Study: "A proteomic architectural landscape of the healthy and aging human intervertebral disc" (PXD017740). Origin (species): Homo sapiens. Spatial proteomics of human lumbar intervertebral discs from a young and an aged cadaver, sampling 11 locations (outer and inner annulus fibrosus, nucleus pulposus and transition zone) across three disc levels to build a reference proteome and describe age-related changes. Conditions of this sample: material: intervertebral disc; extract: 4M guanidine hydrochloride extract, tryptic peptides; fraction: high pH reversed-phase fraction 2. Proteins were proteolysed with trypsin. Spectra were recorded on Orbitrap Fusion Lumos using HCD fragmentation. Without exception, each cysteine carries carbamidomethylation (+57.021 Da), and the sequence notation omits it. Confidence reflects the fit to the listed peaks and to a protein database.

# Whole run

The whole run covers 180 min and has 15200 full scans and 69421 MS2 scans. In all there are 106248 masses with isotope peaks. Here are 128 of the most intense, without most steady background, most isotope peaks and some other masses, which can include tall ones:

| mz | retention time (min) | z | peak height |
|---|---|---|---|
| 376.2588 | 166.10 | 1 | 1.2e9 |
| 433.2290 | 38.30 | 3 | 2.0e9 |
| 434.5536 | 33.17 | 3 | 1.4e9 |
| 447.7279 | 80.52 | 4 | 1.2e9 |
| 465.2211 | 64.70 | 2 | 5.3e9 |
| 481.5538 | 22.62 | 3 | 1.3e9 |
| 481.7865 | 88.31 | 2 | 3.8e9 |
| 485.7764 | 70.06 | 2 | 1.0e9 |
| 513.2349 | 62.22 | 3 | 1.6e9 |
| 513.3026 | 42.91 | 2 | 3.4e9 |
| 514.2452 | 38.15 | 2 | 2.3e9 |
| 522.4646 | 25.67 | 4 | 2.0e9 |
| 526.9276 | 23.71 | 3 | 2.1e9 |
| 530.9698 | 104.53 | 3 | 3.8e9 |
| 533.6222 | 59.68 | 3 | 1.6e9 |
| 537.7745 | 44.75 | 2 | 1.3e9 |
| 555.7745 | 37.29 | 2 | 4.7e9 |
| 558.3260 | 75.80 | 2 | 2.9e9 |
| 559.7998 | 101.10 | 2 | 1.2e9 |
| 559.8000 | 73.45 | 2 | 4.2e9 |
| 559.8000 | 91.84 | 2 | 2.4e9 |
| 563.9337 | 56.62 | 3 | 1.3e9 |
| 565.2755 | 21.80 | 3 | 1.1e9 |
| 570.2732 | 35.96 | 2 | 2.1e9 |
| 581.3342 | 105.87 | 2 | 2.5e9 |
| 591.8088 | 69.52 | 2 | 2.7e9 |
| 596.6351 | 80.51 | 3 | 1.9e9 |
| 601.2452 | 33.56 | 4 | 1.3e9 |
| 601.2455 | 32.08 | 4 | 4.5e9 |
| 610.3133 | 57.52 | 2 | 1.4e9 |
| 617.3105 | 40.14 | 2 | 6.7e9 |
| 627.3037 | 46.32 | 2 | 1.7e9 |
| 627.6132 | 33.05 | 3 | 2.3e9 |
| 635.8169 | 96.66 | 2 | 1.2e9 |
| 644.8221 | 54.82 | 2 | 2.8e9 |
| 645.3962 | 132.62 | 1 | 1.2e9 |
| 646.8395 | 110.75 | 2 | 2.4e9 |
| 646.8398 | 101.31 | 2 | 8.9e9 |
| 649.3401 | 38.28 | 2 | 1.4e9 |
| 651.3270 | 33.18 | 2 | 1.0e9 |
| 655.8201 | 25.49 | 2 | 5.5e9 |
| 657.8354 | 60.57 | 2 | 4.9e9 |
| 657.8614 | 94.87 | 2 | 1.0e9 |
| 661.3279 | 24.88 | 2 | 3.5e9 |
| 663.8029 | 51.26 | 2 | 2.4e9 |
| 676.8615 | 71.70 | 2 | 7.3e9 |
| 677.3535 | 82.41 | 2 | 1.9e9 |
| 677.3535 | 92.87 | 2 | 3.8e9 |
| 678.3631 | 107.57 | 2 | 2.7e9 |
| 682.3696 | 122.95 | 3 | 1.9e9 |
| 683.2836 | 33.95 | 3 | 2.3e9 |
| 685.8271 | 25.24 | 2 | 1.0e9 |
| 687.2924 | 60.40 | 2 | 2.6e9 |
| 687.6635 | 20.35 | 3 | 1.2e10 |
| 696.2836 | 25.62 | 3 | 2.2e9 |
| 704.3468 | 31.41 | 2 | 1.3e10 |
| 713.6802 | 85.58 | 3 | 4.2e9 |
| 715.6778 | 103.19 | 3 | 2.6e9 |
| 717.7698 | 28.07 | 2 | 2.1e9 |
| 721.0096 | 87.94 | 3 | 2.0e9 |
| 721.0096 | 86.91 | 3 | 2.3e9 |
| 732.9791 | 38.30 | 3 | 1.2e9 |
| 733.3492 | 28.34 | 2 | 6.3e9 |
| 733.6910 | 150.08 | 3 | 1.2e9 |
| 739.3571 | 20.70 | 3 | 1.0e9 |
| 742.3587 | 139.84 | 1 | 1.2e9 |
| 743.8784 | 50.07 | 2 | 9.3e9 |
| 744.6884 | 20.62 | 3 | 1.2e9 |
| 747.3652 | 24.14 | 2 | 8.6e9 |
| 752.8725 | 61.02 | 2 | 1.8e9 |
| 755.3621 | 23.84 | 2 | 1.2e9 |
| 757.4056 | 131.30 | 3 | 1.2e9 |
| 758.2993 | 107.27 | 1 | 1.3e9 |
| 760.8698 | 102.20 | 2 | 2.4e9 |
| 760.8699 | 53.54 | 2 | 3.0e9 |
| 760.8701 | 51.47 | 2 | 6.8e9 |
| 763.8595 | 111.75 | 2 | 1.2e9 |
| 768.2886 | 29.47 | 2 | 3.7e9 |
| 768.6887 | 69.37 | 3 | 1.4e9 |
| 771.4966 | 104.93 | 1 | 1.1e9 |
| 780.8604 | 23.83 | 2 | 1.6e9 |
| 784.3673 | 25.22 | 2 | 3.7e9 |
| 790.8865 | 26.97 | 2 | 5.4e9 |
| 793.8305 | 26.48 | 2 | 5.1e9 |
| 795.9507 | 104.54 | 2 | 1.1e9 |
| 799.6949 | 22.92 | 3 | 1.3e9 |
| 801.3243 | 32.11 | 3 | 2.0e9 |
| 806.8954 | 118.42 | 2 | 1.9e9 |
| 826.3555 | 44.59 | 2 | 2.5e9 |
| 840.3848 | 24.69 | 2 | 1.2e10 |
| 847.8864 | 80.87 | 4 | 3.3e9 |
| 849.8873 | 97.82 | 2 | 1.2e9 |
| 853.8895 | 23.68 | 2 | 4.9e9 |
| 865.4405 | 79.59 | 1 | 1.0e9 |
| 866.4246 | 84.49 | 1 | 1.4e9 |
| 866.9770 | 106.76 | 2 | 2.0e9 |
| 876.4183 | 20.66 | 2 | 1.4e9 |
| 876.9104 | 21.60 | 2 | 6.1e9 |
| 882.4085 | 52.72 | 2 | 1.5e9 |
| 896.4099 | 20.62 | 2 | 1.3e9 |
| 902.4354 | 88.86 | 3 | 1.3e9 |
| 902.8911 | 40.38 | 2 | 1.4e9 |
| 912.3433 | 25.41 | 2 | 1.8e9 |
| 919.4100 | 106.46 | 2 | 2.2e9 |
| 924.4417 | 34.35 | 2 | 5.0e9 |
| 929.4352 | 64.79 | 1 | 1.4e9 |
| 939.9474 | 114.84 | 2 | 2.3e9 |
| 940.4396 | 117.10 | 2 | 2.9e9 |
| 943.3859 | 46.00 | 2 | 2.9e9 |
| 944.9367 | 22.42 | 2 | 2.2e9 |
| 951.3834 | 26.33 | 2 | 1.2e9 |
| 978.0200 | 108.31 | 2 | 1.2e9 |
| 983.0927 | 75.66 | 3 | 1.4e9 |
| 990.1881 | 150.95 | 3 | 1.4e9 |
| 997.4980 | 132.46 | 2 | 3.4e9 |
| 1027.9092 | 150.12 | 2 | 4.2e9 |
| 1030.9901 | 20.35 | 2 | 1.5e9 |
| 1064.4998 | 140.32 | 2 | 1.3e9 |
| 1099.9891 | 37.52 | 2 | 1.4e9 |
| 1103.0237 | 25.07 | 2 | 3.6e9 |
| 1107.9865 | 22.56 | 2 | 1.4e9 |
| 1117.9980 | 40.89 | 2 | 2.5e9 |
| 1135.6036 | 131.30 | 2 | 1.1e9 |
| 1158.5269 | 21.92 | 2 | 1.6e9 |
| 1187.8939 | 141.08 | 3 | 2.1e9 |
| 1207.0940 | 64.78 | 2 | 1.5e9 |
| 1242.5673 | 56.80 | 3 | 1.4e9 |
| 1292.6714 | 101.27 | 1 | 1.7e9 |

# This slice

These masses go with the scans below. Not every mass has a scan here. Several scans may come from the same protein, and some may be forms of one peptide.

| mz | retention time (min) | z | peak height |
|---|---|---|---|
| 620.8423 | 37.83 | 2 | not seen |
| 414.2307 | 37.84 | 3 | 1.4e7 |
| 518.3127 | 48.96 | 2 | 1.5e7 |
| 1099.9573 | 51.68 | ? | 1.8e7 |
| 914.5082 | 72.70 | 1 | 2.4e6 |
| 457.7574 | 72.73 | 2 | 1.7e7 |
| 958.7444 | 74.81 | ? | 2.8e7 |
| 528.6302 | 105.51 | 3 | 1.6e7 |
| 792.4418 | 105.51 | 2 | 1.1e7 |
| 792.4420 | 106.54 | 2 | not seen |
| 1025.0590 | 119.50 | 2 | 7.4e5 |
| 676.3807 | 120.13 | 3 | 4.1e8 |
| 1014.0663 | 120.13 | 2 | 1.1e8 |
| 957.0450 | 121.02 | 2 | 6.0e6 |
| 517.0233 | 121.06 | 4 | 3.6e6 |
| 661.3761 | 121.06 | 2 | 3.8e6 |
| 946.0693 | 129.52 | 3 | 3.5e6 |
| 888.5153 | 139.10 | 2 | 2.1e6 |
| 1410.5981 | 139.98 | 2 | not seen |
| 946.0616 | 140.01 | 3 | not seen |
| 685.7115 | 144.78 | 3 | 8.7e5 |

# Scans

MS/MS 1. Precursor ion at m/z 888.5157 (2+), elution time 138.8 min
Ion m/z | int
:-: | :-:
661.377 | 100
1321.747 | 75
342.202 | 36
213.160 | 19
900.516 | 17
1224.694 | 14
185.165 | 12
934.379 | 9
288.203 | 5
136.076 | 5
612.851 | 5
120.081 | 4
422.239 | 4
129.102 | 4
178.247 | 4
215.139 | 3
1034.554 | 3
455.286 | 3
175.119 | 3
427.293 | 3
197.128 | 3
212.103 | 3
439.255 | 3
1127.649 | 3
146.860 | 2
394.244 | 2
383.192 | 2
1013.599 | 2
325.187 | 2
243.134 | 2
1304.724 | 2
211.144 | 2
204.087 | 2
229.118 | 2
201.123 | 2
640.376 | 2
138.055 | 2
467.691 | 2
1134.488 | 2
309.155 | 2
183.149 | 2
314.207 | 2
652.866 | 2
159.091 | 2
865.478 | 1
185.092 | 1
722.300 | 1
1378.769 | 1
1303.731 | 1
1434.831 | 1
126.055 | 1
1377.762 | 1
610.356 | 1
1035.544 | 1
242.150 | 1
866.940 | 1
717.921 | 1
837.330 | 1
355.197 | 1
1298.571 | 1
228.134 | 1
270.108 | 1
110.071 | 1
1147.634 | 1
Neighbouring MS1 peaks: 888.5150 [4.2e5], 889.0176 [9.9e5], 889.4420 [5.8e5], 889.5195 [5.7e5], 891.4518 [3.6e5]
Matched peaks: 175.12 is y1 | 183.15 is internal-IP-CO | 185.09 is internal-PS | 185.17 is a2 | 201.12 is internal-SL | 211.14 is internal-IP | 212.10 is internal-PN | 213.16 is b2 | 215.14 is internal-EI-CO | 228.13 is internal-NL | 229.12 is internal-VE | 243.13 is internal-EI | 288.20 is y2 | 309.16 is internal-PPN | 314.21 is a3 | 325.19 is internal-PNL | 342.20 is b3 | 422.24 is internal-IPPN | 427.29 is a4 | 439.26 is internal-VEIP | 455.29 is b4 | 612.85 is y11++ | 652.87 is y12-NH3++ | 661.38 is y12++ | 717.92 is y13++ | 900.52 is y8 | 1013.60 is y9 | 1127.65 is y10 | 1147.63 is b11 | 1224.69 is y11 | 1303.73 is y12-H2O | 1304.72 is y12-NH3 | 1321.75 is y12 | 1434.83 is y13
Match: LVEIPPNLPSSLVELR
Match confidence: 0.99
Protein: Biglycan (BGN, P21810)

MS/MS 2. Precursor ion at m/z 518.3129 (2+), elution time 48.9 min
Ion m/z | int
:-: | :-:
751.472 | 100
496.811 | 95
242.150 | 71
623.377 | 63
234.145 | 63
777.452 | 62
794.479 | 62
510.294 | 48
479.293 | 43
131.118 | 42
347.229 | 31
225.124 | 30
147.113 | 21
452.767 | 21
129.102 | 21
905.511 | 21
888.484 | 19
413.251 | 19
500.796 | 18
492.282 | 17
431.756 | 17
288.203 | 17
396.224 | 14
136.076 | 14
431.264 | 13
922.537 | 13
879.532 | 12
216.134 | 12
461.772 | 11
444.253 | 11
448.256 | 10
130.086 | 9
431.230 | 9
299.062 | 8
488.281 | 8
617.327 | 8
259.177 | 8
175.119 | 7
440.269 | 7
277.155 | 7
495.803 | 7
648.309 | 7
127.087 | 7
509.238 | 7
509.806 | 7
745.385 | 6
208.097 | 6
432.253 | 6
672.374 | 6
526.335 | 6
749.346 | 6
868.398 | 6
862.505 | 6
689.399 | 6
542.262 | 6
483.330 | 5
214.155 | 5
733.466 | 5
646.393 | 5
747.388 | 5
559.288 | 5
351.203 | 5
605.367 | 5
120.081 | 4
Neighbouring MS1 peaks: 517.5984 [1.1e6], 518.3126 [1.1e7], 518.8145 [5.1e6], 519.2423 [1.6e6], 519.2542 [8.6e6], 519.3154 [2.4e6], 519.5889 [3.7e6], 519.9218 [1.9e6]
Matched peaks: 129.10 is y1-H2O | 130.09 is y1-NH3 | 136.08 is imm Y | 147.11 is y1 | 214.16 is a2 | 216.13 is y2-H2O | 225.12 is b2-NH3 | 234.15 is y2 | 242.15 is b2 | 277.16 is internal-LY | 347.23 is y3 | 396.22 is b3-NH3 | 413.25 is b3 | 448.26 is internal-K(carb)LY | 452.77 is y7-H2O++ | 461.77 is y7++ | 492.28 is y4-H2O | 509.81 is precursor-NH3++ | 510.29 is y4 | 526.34 is b4 | 605.37 is y5-H2O | 623.38 is y5 | 672.37 is b5-NH3 | 689.40 is b5 | 777.45 is y6-NH3 | 794.48 is y6 | 905.51 is y7-NH3 | 922.54 is y7
Match: LQK(carb)LYISK
Match confidence: 0.90
Protein: Biglycan (BGN, P21810)

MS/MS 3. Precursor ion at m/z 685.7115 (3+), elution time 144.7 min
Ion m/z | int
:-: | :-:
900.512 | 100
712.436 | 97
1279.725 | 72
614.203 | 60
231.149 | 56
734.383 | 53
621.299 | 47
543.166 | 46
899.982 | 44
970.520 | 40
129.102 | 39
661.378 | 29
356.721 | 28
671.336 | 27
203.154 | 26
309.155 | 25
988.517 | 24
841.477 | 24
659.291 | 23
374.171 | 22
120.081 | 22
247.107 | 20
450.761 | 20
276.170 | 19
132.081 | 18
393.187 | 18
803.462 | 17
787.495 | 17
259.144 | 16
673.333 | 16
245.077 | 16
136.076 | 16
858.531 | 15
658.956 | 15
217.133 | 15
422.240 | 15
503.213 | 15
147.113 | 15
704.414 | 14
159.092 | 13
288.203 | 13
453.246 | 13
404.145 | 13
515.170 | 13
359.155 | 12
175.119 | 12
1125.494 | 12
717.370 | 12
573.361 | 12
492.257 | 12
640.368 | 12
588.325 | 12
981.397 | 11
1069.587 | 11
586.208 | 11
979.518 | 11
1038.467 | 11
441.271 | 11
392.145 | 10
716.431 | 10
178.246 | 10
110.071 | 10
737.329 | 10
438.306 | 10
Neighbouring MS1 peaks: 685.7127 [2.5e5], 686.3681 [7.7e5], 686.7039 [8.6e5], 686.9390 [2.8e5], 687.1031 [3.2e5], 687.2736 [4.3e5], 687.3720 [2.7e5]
Against scan 1, this peptide measures about 279.10 Da heavier. Recurring here: scan 1's y1, y2, y8 and y12++. Moved by the same mass: that scan's b2 to 492.26 (b4 here), b3 to 621.30 (b5 here), b4 to 734.38 (b6 here).
Matched peaks: 110.07 is imm H | 175.12 is y1 | 288.20 is y2 | 309.16 is internal-PPN | 393.19 is b3 | 422.24 is internal-IPPN | 450.76 is y8++ | 492.26 is b4 | 621.30 is b5 | 661.38 is y12++ | 716.43 is y6 | 734.38 is b6 | 803.46 is y7 | 900.51 is y8
Match: (fo)-NHLVEIPPNLPSSLVELR
Match confidence: 0.80
Protein: Biglycan (BGN, P21810), if the peptide is right

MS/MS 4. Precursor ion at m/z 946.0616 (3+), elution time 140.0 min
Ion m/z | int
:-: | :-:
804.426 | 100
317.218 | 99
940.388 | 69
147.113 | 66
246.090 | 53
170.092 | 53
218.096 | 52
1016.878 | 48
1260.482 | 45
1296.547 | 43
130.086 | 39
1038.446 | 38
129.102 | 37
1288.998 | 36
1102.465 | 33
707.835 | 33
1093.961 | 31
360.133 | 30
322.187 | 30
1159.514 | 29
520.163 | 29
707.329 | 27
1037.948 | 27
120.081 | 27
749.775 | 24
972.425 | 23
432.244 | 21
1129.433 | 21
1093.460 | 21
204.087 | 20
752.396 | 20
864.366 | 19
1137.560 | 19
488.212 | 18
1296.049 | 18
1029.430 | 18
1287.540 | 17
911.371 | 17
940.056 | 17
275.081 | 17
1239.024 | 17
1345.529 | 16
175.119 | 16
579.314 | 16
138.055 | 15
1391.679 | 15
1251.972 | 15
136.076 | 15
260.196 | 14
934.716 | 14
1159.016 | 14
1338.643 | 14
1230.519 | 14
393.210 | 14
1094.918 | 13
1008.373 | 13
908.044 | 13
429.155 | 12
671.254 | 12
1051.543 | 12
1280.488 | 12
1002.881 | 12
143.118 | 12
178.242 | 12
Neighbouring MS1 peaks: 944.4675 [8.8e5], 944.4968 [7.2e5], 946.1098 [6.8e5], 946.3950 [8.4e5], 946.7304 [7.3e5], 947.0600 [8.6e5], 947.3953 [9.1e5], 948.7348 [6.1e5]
Matched peaks: 120.08 is imm F | 129.10 is y1-H2O | 130.09 is y1-NH3 | 147.11 is y1 | 218.10 is a2 | 246.09 is b2 | 260.20 is y2 | 275.08 is internal-NC | 317.22 is y3 | 360.13 is b3 | 432.24 is y4 | 488.21 is internal-PGAFD | 520.16 is b4 | 579.31 is y5 | 804.43 is y8 | 864.37 is y24+++ | 908.04 is y25+++ | 940.06 is precursor-H2O+++ | 940.39 is precursor-NH3+++ | 972.43 is y19++ | 1029.43 is y20-NH3++ | 1037.95 is y20++ | 1038.45 is y20++ isotope | 1093.46 is y21-H2O++ | 1093.96 is y21-NH3++ | 1102.47 is y21++ | 1137.56 is y11 | 1159.02 is y22++ | 1159.51 is y22++ isotope | 1230.52 is y23-NH3++ | 1239.02 is y23++ | 1287.54 is y24-NH3++ | 1296.05 is y24++ | 1296.55 is y24++ isotope | 1338.64 is y13
Match: NMNCIEMGGNPLENSGFEPGAFDGLK plus a potassium ion in place of a proton (+37.956 Da), site not determined
Match confidence: 0.90
Protein: Biglycan (BGN, P21810)

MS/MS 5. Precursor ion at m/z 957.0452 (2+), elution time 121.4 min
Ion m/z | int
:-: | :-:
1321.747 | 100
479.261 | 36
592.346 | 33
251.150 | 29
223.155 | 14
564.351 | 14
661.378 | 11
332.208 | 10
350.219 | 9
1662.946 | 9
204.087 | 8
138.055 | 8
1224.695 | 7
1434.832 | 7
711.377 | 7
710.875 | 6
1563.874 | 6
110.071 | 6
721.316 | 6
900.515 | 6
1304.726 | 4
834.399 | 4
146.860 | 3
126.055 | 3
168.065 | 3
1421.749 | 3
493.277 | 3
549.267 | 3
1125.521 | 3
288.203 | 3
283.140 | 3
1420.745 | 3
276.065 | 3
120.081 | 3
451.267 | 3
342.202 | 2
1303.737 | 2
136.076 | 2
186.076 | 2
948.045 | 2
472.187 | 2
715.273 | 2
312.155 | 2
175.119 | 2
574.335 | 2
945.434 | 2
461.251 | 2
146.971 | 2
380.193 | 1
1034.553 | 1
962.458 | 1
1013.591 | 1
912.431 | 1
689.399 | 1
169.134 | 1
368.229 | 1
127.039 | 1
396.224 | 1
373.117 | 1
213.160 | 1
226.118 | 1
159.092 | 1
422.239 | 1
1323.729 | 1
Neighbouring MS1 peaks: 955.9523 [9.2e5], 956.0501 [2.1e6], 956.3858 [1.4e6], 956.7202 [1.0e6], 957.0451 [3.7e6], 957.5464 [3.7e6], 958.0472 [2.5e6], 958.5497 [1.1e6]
Against scan 1, this peptide measures about 137.06 Da heavier. Recurring here: scan 1's y1, y2, y8, y11, y12, y12++ and y13. Shifted by that mass: that scan's b2 to 350.22 (b3 here), b3 to 479.26 (b4 here), b4 to 592.35 (b5 here).
Matched peaks: 110.07 is imm H | 175.12 is y1 | 213.16 is internal-LV | 223.16 is a2 | 251.15 is b2 | 288.20 is y2 | 332.21 is b3-H2O | 342.20 is internal-LVE | 350.22 is b3 | 422.24 is internal-IPPN | 451.27 is a4 | 461.25 is b4-H2O | 479.26 is b4 | 564.35 is a5 | 574.34 is b5-H2O | 592.35 is b5 | 661.38 is y12++ | 689.40 is b6 | 900.52 is y8 | 948.05 is precursor-H2O++ | 1224.70 is y11 | 1303.74 is y12-H2O | 1304.73 is y12-NH3 | 1321.75 is y12 | 1434.83 is y13 | 1563.87 is y14 | 1662.95 is y15
Match: HLVEIPPNLPSSLVELR
Match confidence: 0.99
Protein: Biglycan (BGN, P21810)

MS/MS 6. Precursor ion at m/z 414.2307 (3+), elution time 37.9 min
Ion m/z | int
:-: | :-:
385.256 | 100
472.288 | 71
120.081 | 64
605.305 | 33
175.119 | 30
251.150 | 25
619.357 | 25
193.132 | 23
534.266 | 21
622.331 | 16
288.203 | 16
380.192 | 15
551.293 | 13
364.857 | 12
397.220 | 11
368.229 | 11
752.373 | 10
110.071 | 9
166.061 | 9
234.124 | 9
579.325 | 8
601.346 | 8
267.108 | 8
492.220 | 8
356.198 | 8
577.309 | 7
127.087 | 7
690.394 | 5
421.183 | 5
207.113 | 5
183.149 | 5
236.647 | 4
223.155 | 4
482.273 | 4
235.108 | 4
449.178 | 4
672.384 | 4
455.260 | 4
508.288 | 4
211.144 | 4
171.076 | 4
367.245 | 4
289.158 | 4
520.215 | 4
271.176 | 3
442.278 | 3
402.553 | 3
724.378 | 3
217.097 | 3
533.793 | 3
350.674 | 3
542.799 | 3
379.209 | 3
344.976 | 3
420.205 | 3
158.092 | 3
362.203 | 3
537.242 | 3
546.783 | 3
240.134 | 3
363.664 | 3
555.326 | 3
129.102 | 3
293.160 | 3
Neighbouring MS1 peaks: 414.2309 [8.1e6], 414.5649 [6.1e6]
Matched peaks: 110.07 is imm H | 120.08 is imm F | 158.09 is y1-NH3 | 175.12 is y1 | 183.15 is internal-PL-CO | 193.13 is y3++ | 207.11 is internal-FS-CO | 211.14 is internal-PL | 217.10 is internal-FS-H2O | 223.16 is a2 | 235.11 is internal-FS | 236.65 is y4++ | 251.15 is b2 | 267.11 is internal-HE | 271.18 is y2-NH3 | 288.20 is y2 | 367.25 is y3-H2O | 368.23 is y3-NH3 | 380.19 is b3 | 385.26 is y3 | 420.21 is b7-NH3++ | 455.26 is y4-NH3 | 472.29 is y4 | 533.79 is b9++ | 534.27 is b4-NH3 | 551.29 is b4 | 601.35 is y5-H2O | 605.31 is b5-NH3 | 619.36 is y5 | 622.33 is b5 | 672.38 is y6-H2O | 690.39 is y6 | 752.37 is b6-NH3
Match: IHEK(carb)AFSPLR
Match confidence: 0.90
Protein: Biglycan (BGN, P21810)

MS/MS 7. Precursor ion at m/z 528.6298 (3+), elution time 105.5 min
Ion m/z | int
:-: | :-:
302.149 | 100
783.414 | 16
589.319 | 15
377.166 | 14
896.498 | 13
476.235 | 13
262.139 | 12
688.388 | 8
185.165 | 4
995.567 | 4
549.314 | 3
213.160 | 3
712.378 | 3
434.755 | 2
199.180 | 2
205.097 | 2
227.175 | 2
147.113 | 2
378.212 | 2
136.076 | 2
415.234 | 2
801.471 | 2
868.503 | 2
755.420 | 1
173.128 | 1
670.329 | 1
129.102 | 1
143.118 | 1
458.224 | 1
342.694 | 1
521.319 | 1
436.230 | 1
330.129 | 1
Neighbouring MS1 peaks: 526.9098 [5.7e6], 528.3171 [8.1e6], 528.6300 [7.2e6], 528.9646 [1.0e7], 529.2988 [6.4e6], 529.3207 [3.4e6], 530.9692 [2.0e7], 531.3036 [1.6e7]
Matched peaks: 129.10 is y1-H2O | 136.08 is imm Y | 143.12 is a2 | 147.11 is y1 | 185.17 is internal-LV-CO | 213.16 is internal-LV | 262.14 is y2 | 330.13 is internal-VN(deam)N(deam) | 377.17 is y3 | 436.23 is b4 | 458.22 is y4-H2O | 476.24 is y4 | 521.32 is a5 | 549.31 is b5 | 589.32 is y5 | 688.39 is y6 | 712.38 is b6 | 755.42 is y13-NH3++ | 783.41 is b7 | 801.47 is y7 | 868.50 is a8 | 896.50 is b8 | 995.57 is b9
Match: GLQHLYALVLVN(deam)N(deam)K
Match confidence: 0.99
Protein: Biglycan (BGN, P21810)

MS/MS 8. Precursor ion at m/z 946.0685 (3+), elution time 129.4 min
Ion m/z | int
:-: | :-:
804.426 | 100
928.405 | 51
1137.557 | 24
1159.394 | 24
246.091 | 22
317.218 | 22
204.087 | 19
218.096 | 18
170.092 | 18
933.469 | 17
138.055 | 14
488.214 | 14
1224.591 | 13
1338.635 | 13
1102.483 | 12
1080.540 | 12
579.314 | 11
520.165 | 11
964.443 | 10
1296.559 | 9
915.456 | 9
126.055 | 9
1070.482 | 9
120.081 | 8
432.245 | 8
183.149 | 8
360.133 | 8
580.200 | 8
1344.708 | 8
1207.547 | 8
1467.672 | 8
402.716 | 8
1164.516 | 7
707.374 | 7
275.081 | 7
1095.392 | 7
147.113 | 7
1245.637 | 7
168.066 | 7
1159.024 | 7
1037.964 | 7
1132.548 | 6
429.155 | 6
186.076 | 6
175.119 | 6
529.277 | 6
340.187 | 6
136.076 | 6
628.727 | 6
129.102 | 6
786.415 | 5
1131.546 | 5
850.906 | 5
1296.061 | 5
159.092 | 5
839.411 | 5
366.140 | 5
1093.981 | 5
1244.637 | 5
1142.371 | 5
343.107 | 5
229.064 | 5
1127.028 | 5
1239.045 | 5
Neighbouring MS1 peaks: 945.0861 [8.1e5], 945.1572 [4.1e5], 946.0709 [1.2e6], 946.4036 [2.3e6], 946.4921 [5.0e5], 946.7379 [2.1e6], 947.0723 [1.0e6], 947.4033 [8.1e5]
Matched peaks: none
Match: none found

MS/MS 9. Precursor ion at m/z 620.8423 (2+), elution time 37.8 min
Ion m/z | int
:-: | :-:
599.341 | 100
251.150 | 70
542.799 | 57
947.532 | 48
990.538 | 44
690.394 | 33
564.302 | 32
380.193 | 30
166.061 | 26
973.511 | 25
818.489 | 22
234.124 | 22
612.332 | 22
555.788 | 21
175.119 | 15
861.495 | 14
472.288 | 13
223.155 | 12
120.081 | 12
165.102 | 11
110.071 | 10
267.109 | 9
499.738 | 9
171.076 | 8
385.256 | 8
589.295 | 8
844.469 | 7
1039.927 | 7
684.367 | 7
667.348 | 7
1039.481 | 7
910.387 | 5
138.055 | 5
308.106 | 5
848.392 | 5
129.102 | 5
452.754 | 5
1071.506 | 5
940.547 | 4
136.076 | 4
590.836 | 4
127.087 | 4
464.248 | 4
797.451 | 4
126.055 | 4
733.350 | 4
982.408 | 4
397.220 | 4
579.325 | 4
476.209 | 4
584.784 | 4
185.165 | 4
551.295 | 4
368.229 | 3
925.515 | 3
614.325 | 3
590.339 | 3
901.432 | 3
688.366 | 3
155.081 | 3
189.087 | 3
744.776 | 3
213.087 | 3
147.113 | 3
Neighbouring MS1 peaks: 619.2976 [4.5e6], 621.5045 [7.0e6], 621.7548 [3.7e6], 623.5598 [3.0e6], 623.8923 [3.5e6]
Same neutral mass as scan 6, at another charge and at about the same time. The peaks in common include that scan's b2, b3, b4, y1, y3, y4 and y6.
Matched peaks: 110.07 is imm H | 120.08 is imm F | 175.12 is y1 | 223.16 is a2 | 251.15 is b2 | 267.11 is internal-HE | 368.23 is y3-NH3 | 380.19 is b3 | 385.26 is y3 | 472.29 is y4 | 551.30 is b4 | 555.79 is y9-NH3++ | 564.30 is y9++ | 612.33 is precursor-NH3++ | 690.39 is y6 | 844.47 is y7-NH3 | 861.50 is y7 | 973.51 is y8-NH3 | 990.54 is y8
Match: IHEK(carb)AFSPLR
Match confidence: 0.90
Protein: Biglycan (BGN, P21810)

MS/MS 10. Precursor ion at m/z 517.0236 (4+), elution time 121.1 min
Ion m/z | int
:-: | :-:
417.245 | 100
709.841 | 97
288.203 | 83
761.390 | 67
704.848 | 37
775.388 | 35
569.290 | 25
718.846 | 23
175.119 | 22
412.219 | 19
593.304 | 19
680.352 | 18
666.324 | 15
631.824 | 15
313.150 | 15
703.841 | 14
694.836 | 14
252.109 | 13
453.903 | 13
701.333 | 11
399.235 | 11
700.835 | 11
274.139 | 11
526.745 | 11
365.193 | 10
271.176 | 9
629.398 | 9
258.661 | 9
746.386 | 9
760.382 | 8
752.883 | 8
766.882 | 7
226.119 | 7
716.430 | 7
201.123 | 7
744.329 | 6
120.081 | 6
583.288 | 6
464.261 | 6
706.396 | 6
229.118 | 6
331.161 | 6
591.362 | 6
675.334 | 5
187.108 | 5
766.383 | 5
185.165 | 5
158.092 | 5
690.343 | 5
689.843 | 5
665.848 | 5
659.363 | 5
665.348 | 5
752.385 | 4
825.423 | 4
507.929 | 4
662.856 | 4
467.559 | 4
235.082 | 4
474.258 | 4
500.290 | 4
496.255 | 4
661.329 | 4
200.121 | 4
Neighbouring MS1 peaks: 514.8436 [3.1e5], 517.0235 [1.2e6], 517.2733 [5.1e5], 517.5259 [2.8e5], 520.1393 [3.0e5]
Matched peaks: none
Match: none found

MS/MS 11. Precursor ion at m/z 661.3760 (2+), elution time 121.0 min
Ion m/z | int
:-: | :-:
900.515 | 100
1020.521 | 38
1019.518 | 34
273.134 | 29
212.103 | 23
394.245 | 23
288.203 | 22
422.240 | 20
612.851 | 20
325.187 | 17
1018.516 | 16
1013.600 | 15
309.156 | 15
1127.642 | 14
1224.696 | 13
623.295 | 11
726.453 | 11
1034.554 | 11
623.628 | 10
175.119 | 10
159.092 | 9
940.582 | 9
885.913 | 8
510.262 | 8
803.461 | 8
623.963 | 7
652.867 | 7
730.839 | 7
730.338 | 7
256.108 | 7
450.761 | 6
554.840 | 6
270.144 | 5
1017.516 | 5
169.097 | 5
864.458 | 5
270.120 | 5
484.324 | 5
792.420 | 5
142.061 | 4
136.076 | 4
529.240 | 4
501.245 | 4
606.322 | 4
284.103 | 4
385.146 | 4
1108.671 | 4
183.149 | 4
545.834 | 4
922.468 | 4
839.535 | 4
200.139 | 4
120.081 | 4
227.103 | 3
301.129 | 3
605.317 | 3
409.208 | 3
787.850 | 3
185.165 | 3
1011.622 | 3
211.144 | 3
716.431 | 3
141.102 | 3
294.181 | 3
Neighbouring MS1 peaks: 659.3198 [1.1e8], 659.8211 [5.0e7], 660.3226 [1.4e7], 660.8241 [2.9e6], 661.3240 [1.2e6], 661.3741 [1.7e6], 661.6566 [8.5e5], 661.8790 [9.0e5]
Compared with scan 1, the neutral mass is about 454.28 Da lighter. Shared peaks include scan 1's y1, y2, y8, y9, y10, y11 and y11++.
Matched peaks: 175.12 is y1 | 183.15 is internal-LP-CO | 211.14 is internal-LP | 212.10 is internal-PN | 288.20 is y2 | 309.16 is b3 | 325.19 is internal-PNL | 394.25 is a4 | 422.24 is b4 | 450.76 is y8++ | 606.32 is b6 | 612.85 is y11++ | 652.87 is precursor-NH3++ | 716.43 is y6 | 803.46 is y7 | 900.52 is y8 | 1013.60 is y9 | 1017.52 is b10-NH3 | 1034.55 is b10 | 1127.64 is y10 | 1224.70 is y11
Match: PPNLPSSLVELR
Match confidence: 0.99
Protein: Biglycan (BGN, P21810)

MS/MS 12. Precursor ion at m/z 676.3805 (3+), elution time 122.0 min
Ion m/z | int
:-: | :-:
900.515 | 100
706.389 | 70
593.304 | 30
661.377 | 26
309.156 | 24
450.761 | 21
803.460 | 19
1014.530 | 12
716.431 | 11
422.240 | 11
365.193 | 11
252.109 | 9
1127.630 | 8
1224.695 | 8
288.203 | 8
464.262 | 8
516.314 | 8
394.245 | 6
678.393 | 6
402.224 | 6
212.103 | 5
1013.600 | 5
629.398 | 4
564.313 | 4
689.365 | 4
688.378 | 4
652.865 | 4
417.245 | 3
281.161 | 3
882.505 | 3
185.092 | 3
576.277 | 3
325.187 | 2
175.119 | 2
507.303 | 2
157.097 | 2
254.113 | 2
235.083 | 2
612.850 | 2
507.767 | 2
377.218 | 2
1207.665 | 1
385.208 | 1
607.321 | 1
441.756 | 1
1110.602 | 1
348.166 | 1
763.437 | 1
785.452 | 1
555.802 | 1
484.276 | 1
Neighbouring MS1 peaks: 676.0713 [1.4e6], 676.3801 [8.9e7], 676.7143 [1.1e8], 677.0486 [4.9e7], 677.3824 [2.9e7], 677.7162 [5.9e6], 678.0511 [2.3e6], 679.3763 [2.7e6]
Relative to scan 5, the neutral mass is about 114.04 Da heavier. The peaks in common include scan 5's y1, y2, y8 and y12++. Shifted by that mass: that scan's b2 to 365.19 (b3 here), b3 to 464.26 (b4 here), b4 to 593.30 (b5 here), b5 to 706.39 (b6 here).
Matched peaks: 157.10 is internal-PS-CO | 175.12 is y1 | 185.09 is internal-PS | 212.10 is internal-PN | 235.08 is b2-NH3 | 252.11 is b2 | 288.20 is y2 | 309.16 is internal-PPN | 325.19 is internal-PNL | 348.17 is b3-NH3 | 365.19 is b3 | 385.21 is internal-LPSS | 402.22 is b7++ | 417.25 is y3 | 422.24 is internal-IPPN | 441.76 is y8-H2O++ | 450.76 is y8++ | 464.26 is b4 | 484.28 is internal-PSSLV | 507.30 is y9++ | 507.77 is b9++ | 516.31 is y4 | 555.80 is b10-NH3++ | 564.31 is b10++ | 576.28 is b5-NH3 | 593.30 is b5 | 629.40 is y5 | 652.87 is y12-NH3++ | 661.38 is y12++ | 678.39 is a6 | 688.38 is b6-H2O | 689.37 is b6-NH3 | 706.39 is b6 | 716.43 is y6 | 785.45 is y7-H2O | 803.46 is y7 | 882.51 is y8-H2O | 900.52 is y8 | 1013.60 is y9 | 1014.53 is b9 | 1110.60 is b10-NH3 | 1127.63 is b10
Match: NHLVEIPPNLPSSLVELR
Match confidence: 0.99
Protein: Biglycan (BGN, P21810)

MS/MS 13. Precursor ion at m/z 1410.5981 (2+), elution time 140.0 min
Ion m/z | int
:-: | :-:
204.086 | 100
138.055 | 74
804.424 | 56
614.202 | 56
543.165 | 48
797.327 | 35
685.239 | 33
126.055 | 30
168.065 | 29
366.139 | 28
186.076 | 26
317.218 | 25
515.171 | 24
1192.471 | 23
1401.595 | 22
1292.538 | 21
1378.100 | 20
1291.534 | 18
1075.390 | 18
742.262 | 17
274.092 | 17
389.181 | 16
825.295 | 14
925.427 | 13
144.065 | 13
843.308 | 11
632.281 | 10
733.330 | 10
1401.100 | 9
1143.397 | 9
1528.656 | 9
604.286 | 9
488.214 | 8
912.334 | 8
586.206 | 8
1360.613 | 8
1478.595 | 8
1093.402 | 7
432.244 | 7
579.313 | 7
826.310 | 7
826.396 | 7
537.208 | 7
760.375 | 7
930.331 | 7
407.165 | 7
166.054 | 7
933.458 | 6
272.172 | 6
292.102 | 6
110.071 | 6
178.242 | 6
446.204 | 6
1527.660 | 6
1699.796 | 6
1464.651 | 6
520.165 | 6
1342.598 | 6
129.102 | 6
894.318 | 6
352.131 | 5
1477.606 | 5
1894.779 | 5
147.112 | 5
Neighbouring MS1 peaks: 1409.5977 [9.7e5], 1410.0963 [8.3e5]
Matched peaks: 129.10 is y1-H2O | 147.11 is y1 | 317.22 is y3 | 432.24 is y4 | 520.17 is b4 | 579.31 is y5 | 804.42 is y8 | 933.46 is y9 | 1143.40 is b10 | 1401.60 is precursor-H2O++
Match: NMNCIEMGGNPLENSGFEPGAFDGLK with a sodium ion in place of a proton (+21.982 Da) (unlocalised)
Match confidence: 0.40
Protein: Biglycan (BGN, P21810), if the peptide is right

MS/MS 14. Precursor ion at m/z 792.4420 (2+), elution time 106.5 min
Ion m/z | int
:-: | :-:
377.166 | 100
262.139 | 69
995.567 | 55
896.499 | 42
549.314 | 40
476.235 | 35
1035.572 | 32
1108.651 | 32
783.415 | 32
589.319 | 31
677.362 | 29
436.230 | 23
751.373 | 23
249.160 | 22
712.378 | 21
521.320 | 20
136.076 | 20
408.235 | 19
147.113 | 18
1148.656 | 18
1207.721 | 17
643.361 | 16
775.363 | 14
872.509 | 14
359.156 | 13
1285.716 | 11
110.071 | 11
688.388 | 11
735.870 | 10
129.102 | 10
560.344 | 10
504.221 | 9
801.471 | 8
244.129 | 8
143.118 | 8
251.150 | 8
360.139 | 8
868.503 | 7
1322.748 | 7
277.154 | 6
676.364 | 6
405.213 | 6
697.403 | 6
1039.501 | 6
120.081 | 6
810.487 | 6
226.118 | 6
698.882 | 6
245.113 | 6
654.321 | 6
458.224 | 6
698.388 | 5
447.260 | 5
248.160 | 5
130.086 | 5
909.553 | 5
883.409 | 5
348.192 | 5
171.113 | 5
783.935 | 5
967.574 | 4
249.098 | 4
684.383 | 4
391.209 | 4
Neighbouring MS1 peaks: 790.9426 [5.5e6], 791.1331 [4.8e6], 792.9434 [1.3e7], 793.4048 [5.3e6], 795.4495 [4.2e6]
The same neutral mass as scan 7, at another charge. The peaks in common include scan 7's b9, y1, y2, y3, y4, y5, y6 and y7.
Matched peaks: 110.07 is imm H | 129.10 is y1-H2O | 130.09 is y1-NH3 | 136.08 is imm Y | 143.12 is a2 | 147.11 is y1 | 171.11 is b2 | 244.13 is y2-H2O | 245.11 is y2-NH3 | 249.16 is internal-LY-CO | 251.15 is internal-HL | 262.14 is y2 | 277.15 is internal-LY | 348.19 is internal-LYA | 359.16 is y3-H2O | 360.14 is y3-NH3 | 377.17 is y3 | 408.24 is a4 | 436.23 is b4 | 447.26 is internal-YALV | 458.22 is y4-H2O | 476.24 is y4 | 521.32 is a5 | 549.31 is b5 | 589.32 is y5 | 643.36 is y11++ | 684.38 is a6 | 688.39 is y6 | 698.88 is y12-NH3++ | 712.38 is b6 | 783.42 is b7 | 783.94 is precursor-NH3++ | 801.47 is y7 | 868.50 is a8 | 872.51 is y8 | 896.50 is b8 | 967.57 is a9 | 995.57 is b9 | 1035.57 is y9 | 1108.65 is b10 | 1148.66 is y10 | 1207.72 is b11 | 1285.72 is y11 | 1322.75 is b12
Match: GLQHLYALVLVN(deam)N(deam)K
Match confidence: 0.99
Protein: Biglycan (BGN, P21810)

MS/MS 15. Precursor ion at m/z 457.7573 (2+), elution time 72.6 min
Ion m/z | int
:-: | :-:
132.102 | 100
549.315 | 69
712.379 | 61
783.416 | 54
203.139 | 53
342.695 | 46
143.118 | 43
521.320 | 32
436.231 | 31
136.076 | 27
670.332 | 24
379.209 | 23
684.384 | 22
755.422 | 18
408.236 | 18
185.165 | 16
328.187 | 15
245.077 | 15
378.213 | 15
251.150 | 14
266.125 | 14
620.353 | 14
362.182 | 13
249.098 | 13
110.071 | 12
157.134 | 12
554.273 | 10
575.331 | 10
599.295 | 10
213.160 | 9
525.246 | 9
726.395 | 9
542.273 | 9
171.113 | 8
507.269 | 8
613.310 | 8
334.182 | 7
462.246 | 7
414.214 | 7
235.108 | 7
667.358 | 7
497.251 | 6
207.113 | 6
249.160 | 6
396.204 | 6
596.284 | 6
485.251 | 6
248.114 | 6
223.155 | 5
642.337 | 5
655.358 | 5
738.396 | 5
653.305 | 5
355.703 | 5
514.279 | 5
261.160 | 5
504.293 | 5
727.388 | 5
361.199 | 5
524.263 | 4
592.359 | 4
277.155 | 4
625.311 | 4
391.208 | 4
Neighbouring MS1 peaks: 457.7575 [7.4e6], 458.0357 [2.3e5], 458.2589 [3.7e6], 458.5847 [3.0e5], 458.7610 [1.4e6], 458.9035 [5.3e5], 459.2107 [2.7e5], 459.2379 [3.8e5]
Relative to scan 7, this peptide measures about 669.37 Da lighter. The peaks in common include scan 7's b4, b5, b6 and b7. Moved by the same mass: that scan's y7 to 132.10 (y1 here).
Matched peaks: 110.07 is imm H | 132.10 is y1 | 136.08 is imm Y | 143.12 is a2 | 171.11 is b2 | 203.14 is y2 | 207.11 is internal-YA-CO | 223.16 is internal-HL-CO | 235.11 is internal-YA | 249.16 is internal-LY-CO | 251.15 is internal-HL | 266.13 is internal-QH | 277.16 is internal-LY | 379.21 is internal-LQH | 408.24 is a4 | 414.21 is internal-HLY | 436.23 is b4 | 485.25 is internal-HLYA | 521.32 is a5 | 542.27 is internal-QHLY | 549.32 is b5 | 684.38 is a6 | 712.38 is b6 | 755.42 is a7 | 783.42 is b7
Match: GLQHLYAL
Match confidence: 0.98
Protein: Biglycan (BGN, P21810)

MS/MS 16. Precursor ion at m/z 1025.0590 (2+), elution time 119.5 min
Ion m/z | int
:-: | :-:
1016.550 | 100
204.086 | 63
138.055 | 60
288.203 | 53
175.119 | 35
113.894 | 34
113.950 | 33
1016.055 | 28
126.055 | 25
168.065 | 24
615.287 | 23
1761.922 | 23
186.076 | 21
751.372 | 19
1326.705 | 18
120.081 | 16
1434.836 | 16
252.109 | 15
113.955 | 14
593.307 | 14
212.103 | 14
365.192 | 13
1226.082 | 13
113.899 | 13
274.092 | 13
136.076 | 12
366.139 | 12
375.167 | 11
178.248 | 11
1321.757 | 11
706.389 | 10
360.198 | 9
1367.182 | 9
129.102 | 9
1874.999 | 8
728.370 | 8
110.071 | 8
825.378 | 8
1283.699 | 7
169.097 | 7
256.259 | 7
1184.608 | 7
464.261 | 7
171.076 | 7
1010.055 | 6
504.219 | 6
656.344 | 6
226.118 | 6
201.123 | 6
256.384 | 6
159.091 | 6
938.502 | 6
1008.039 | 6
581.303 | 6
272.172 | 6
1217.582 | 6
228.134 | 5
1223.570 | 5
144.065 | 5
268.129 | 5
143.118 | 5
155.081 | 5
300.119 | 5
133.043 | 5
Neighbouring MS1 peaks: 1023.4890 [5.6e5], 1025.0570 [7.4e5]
Matched peaks: 110.07 is imm H | 175.12 is y1 | 252.11 is b2 | 288.20 is y2 | 365.19 is b3 | 464.26 is b4 | 615.29 is b5 | 728.37 is b6 | 1016.06 is precursor-H2O++ | 1016.55 is precursor-NH3++ | 1321.76 is y12 | 1434.84 is y13 | 1761.92 is b16 | 1875.00 is b17
Match: NHLVEIPPNLPSSLVELR plus a sodium ion in place of a proton (+21.982 Da), site not determined
Match confidence: 0.40
Protein: Biglycan (BGN, P21810), if the peptide is right

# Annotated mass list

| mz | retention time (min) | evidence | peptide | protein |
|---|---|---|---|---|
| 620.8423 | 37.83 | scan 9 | IHEK(carb)AFSPLR | BGN |
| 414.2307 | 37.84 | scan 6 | IHEK(carb)AFSPLR | BGN |
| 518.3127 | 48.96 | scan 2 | LQK(carb)LYISK | BGN |
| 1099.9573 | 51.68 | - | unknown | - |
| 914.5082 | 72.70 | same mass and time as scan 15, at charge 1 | GLQHLYAL | BGN |
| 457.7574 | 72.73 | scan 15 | GLQHLYAL | BGN |
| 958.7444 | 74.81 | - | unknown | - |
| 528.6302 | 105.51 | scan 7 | GLQHLYALVLVN(deam)N(deam)K | BGN |
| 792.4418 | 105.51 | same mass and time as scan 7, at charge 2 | GLQHLYALVLVN(deam)N(deam)K | BGN |
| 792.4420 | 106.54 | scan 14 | GLQHLYALVLVN(deam)N(deam)K | BGN |
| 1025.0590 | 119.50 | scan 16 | NHLVEIPPNLPSSLVELR with a sodium ion in place of a proton (+21.982 Da) (unlocalised) (only a guess) | BGN, if the peptide is right |
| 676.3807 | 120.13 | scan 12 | NHLVEIPPNLPSSLVELR | BGN |
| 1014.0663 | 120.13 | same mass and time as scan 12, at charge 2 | NHLVEIPPNLPSSLVELR | BGN |
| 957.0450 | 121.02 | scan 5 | HLVEIPPNLPSSLVELR | BGN |
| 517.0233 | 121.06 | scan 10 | unknown | - |
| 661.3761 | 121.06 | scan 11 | PPNLPSSLVELR | BGN |
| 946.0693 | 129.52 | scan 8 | unknown | - |
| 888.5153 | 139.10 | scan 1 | LVEIPPNLPSSLVELR | BGN |
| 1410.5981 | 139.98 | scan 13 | NMNCIEMGGNPLENSGFEPGAFDGLK, carrying a sodium ion in place of a proton (+21.982 Da) at an undetermined site (only a guess) | BGN, if the peptide is right |
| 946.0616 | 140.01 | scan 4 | NMNCIEMGGNPLENSGFEPGAFDGLK and a potassium ion in place of a proton (+37.956 Da), position not fixed by the fragments | BGN |
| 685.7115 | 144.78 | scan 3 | (fo)-NHLVEIPPNLPSSLVELR (uncertain) | BGN, if the peptide is right |

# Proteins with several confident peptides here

- Scans 1, 2, 4, 5, 6, 7, 9, 11, 12, 14 and 15: 9 peptides of Biglycan (BGN, P21810). These scans cover residues 112-125, 129-138, 140-165 and 184-209 of its 368 residues. Scans 3, 13 and 16 may belong here too.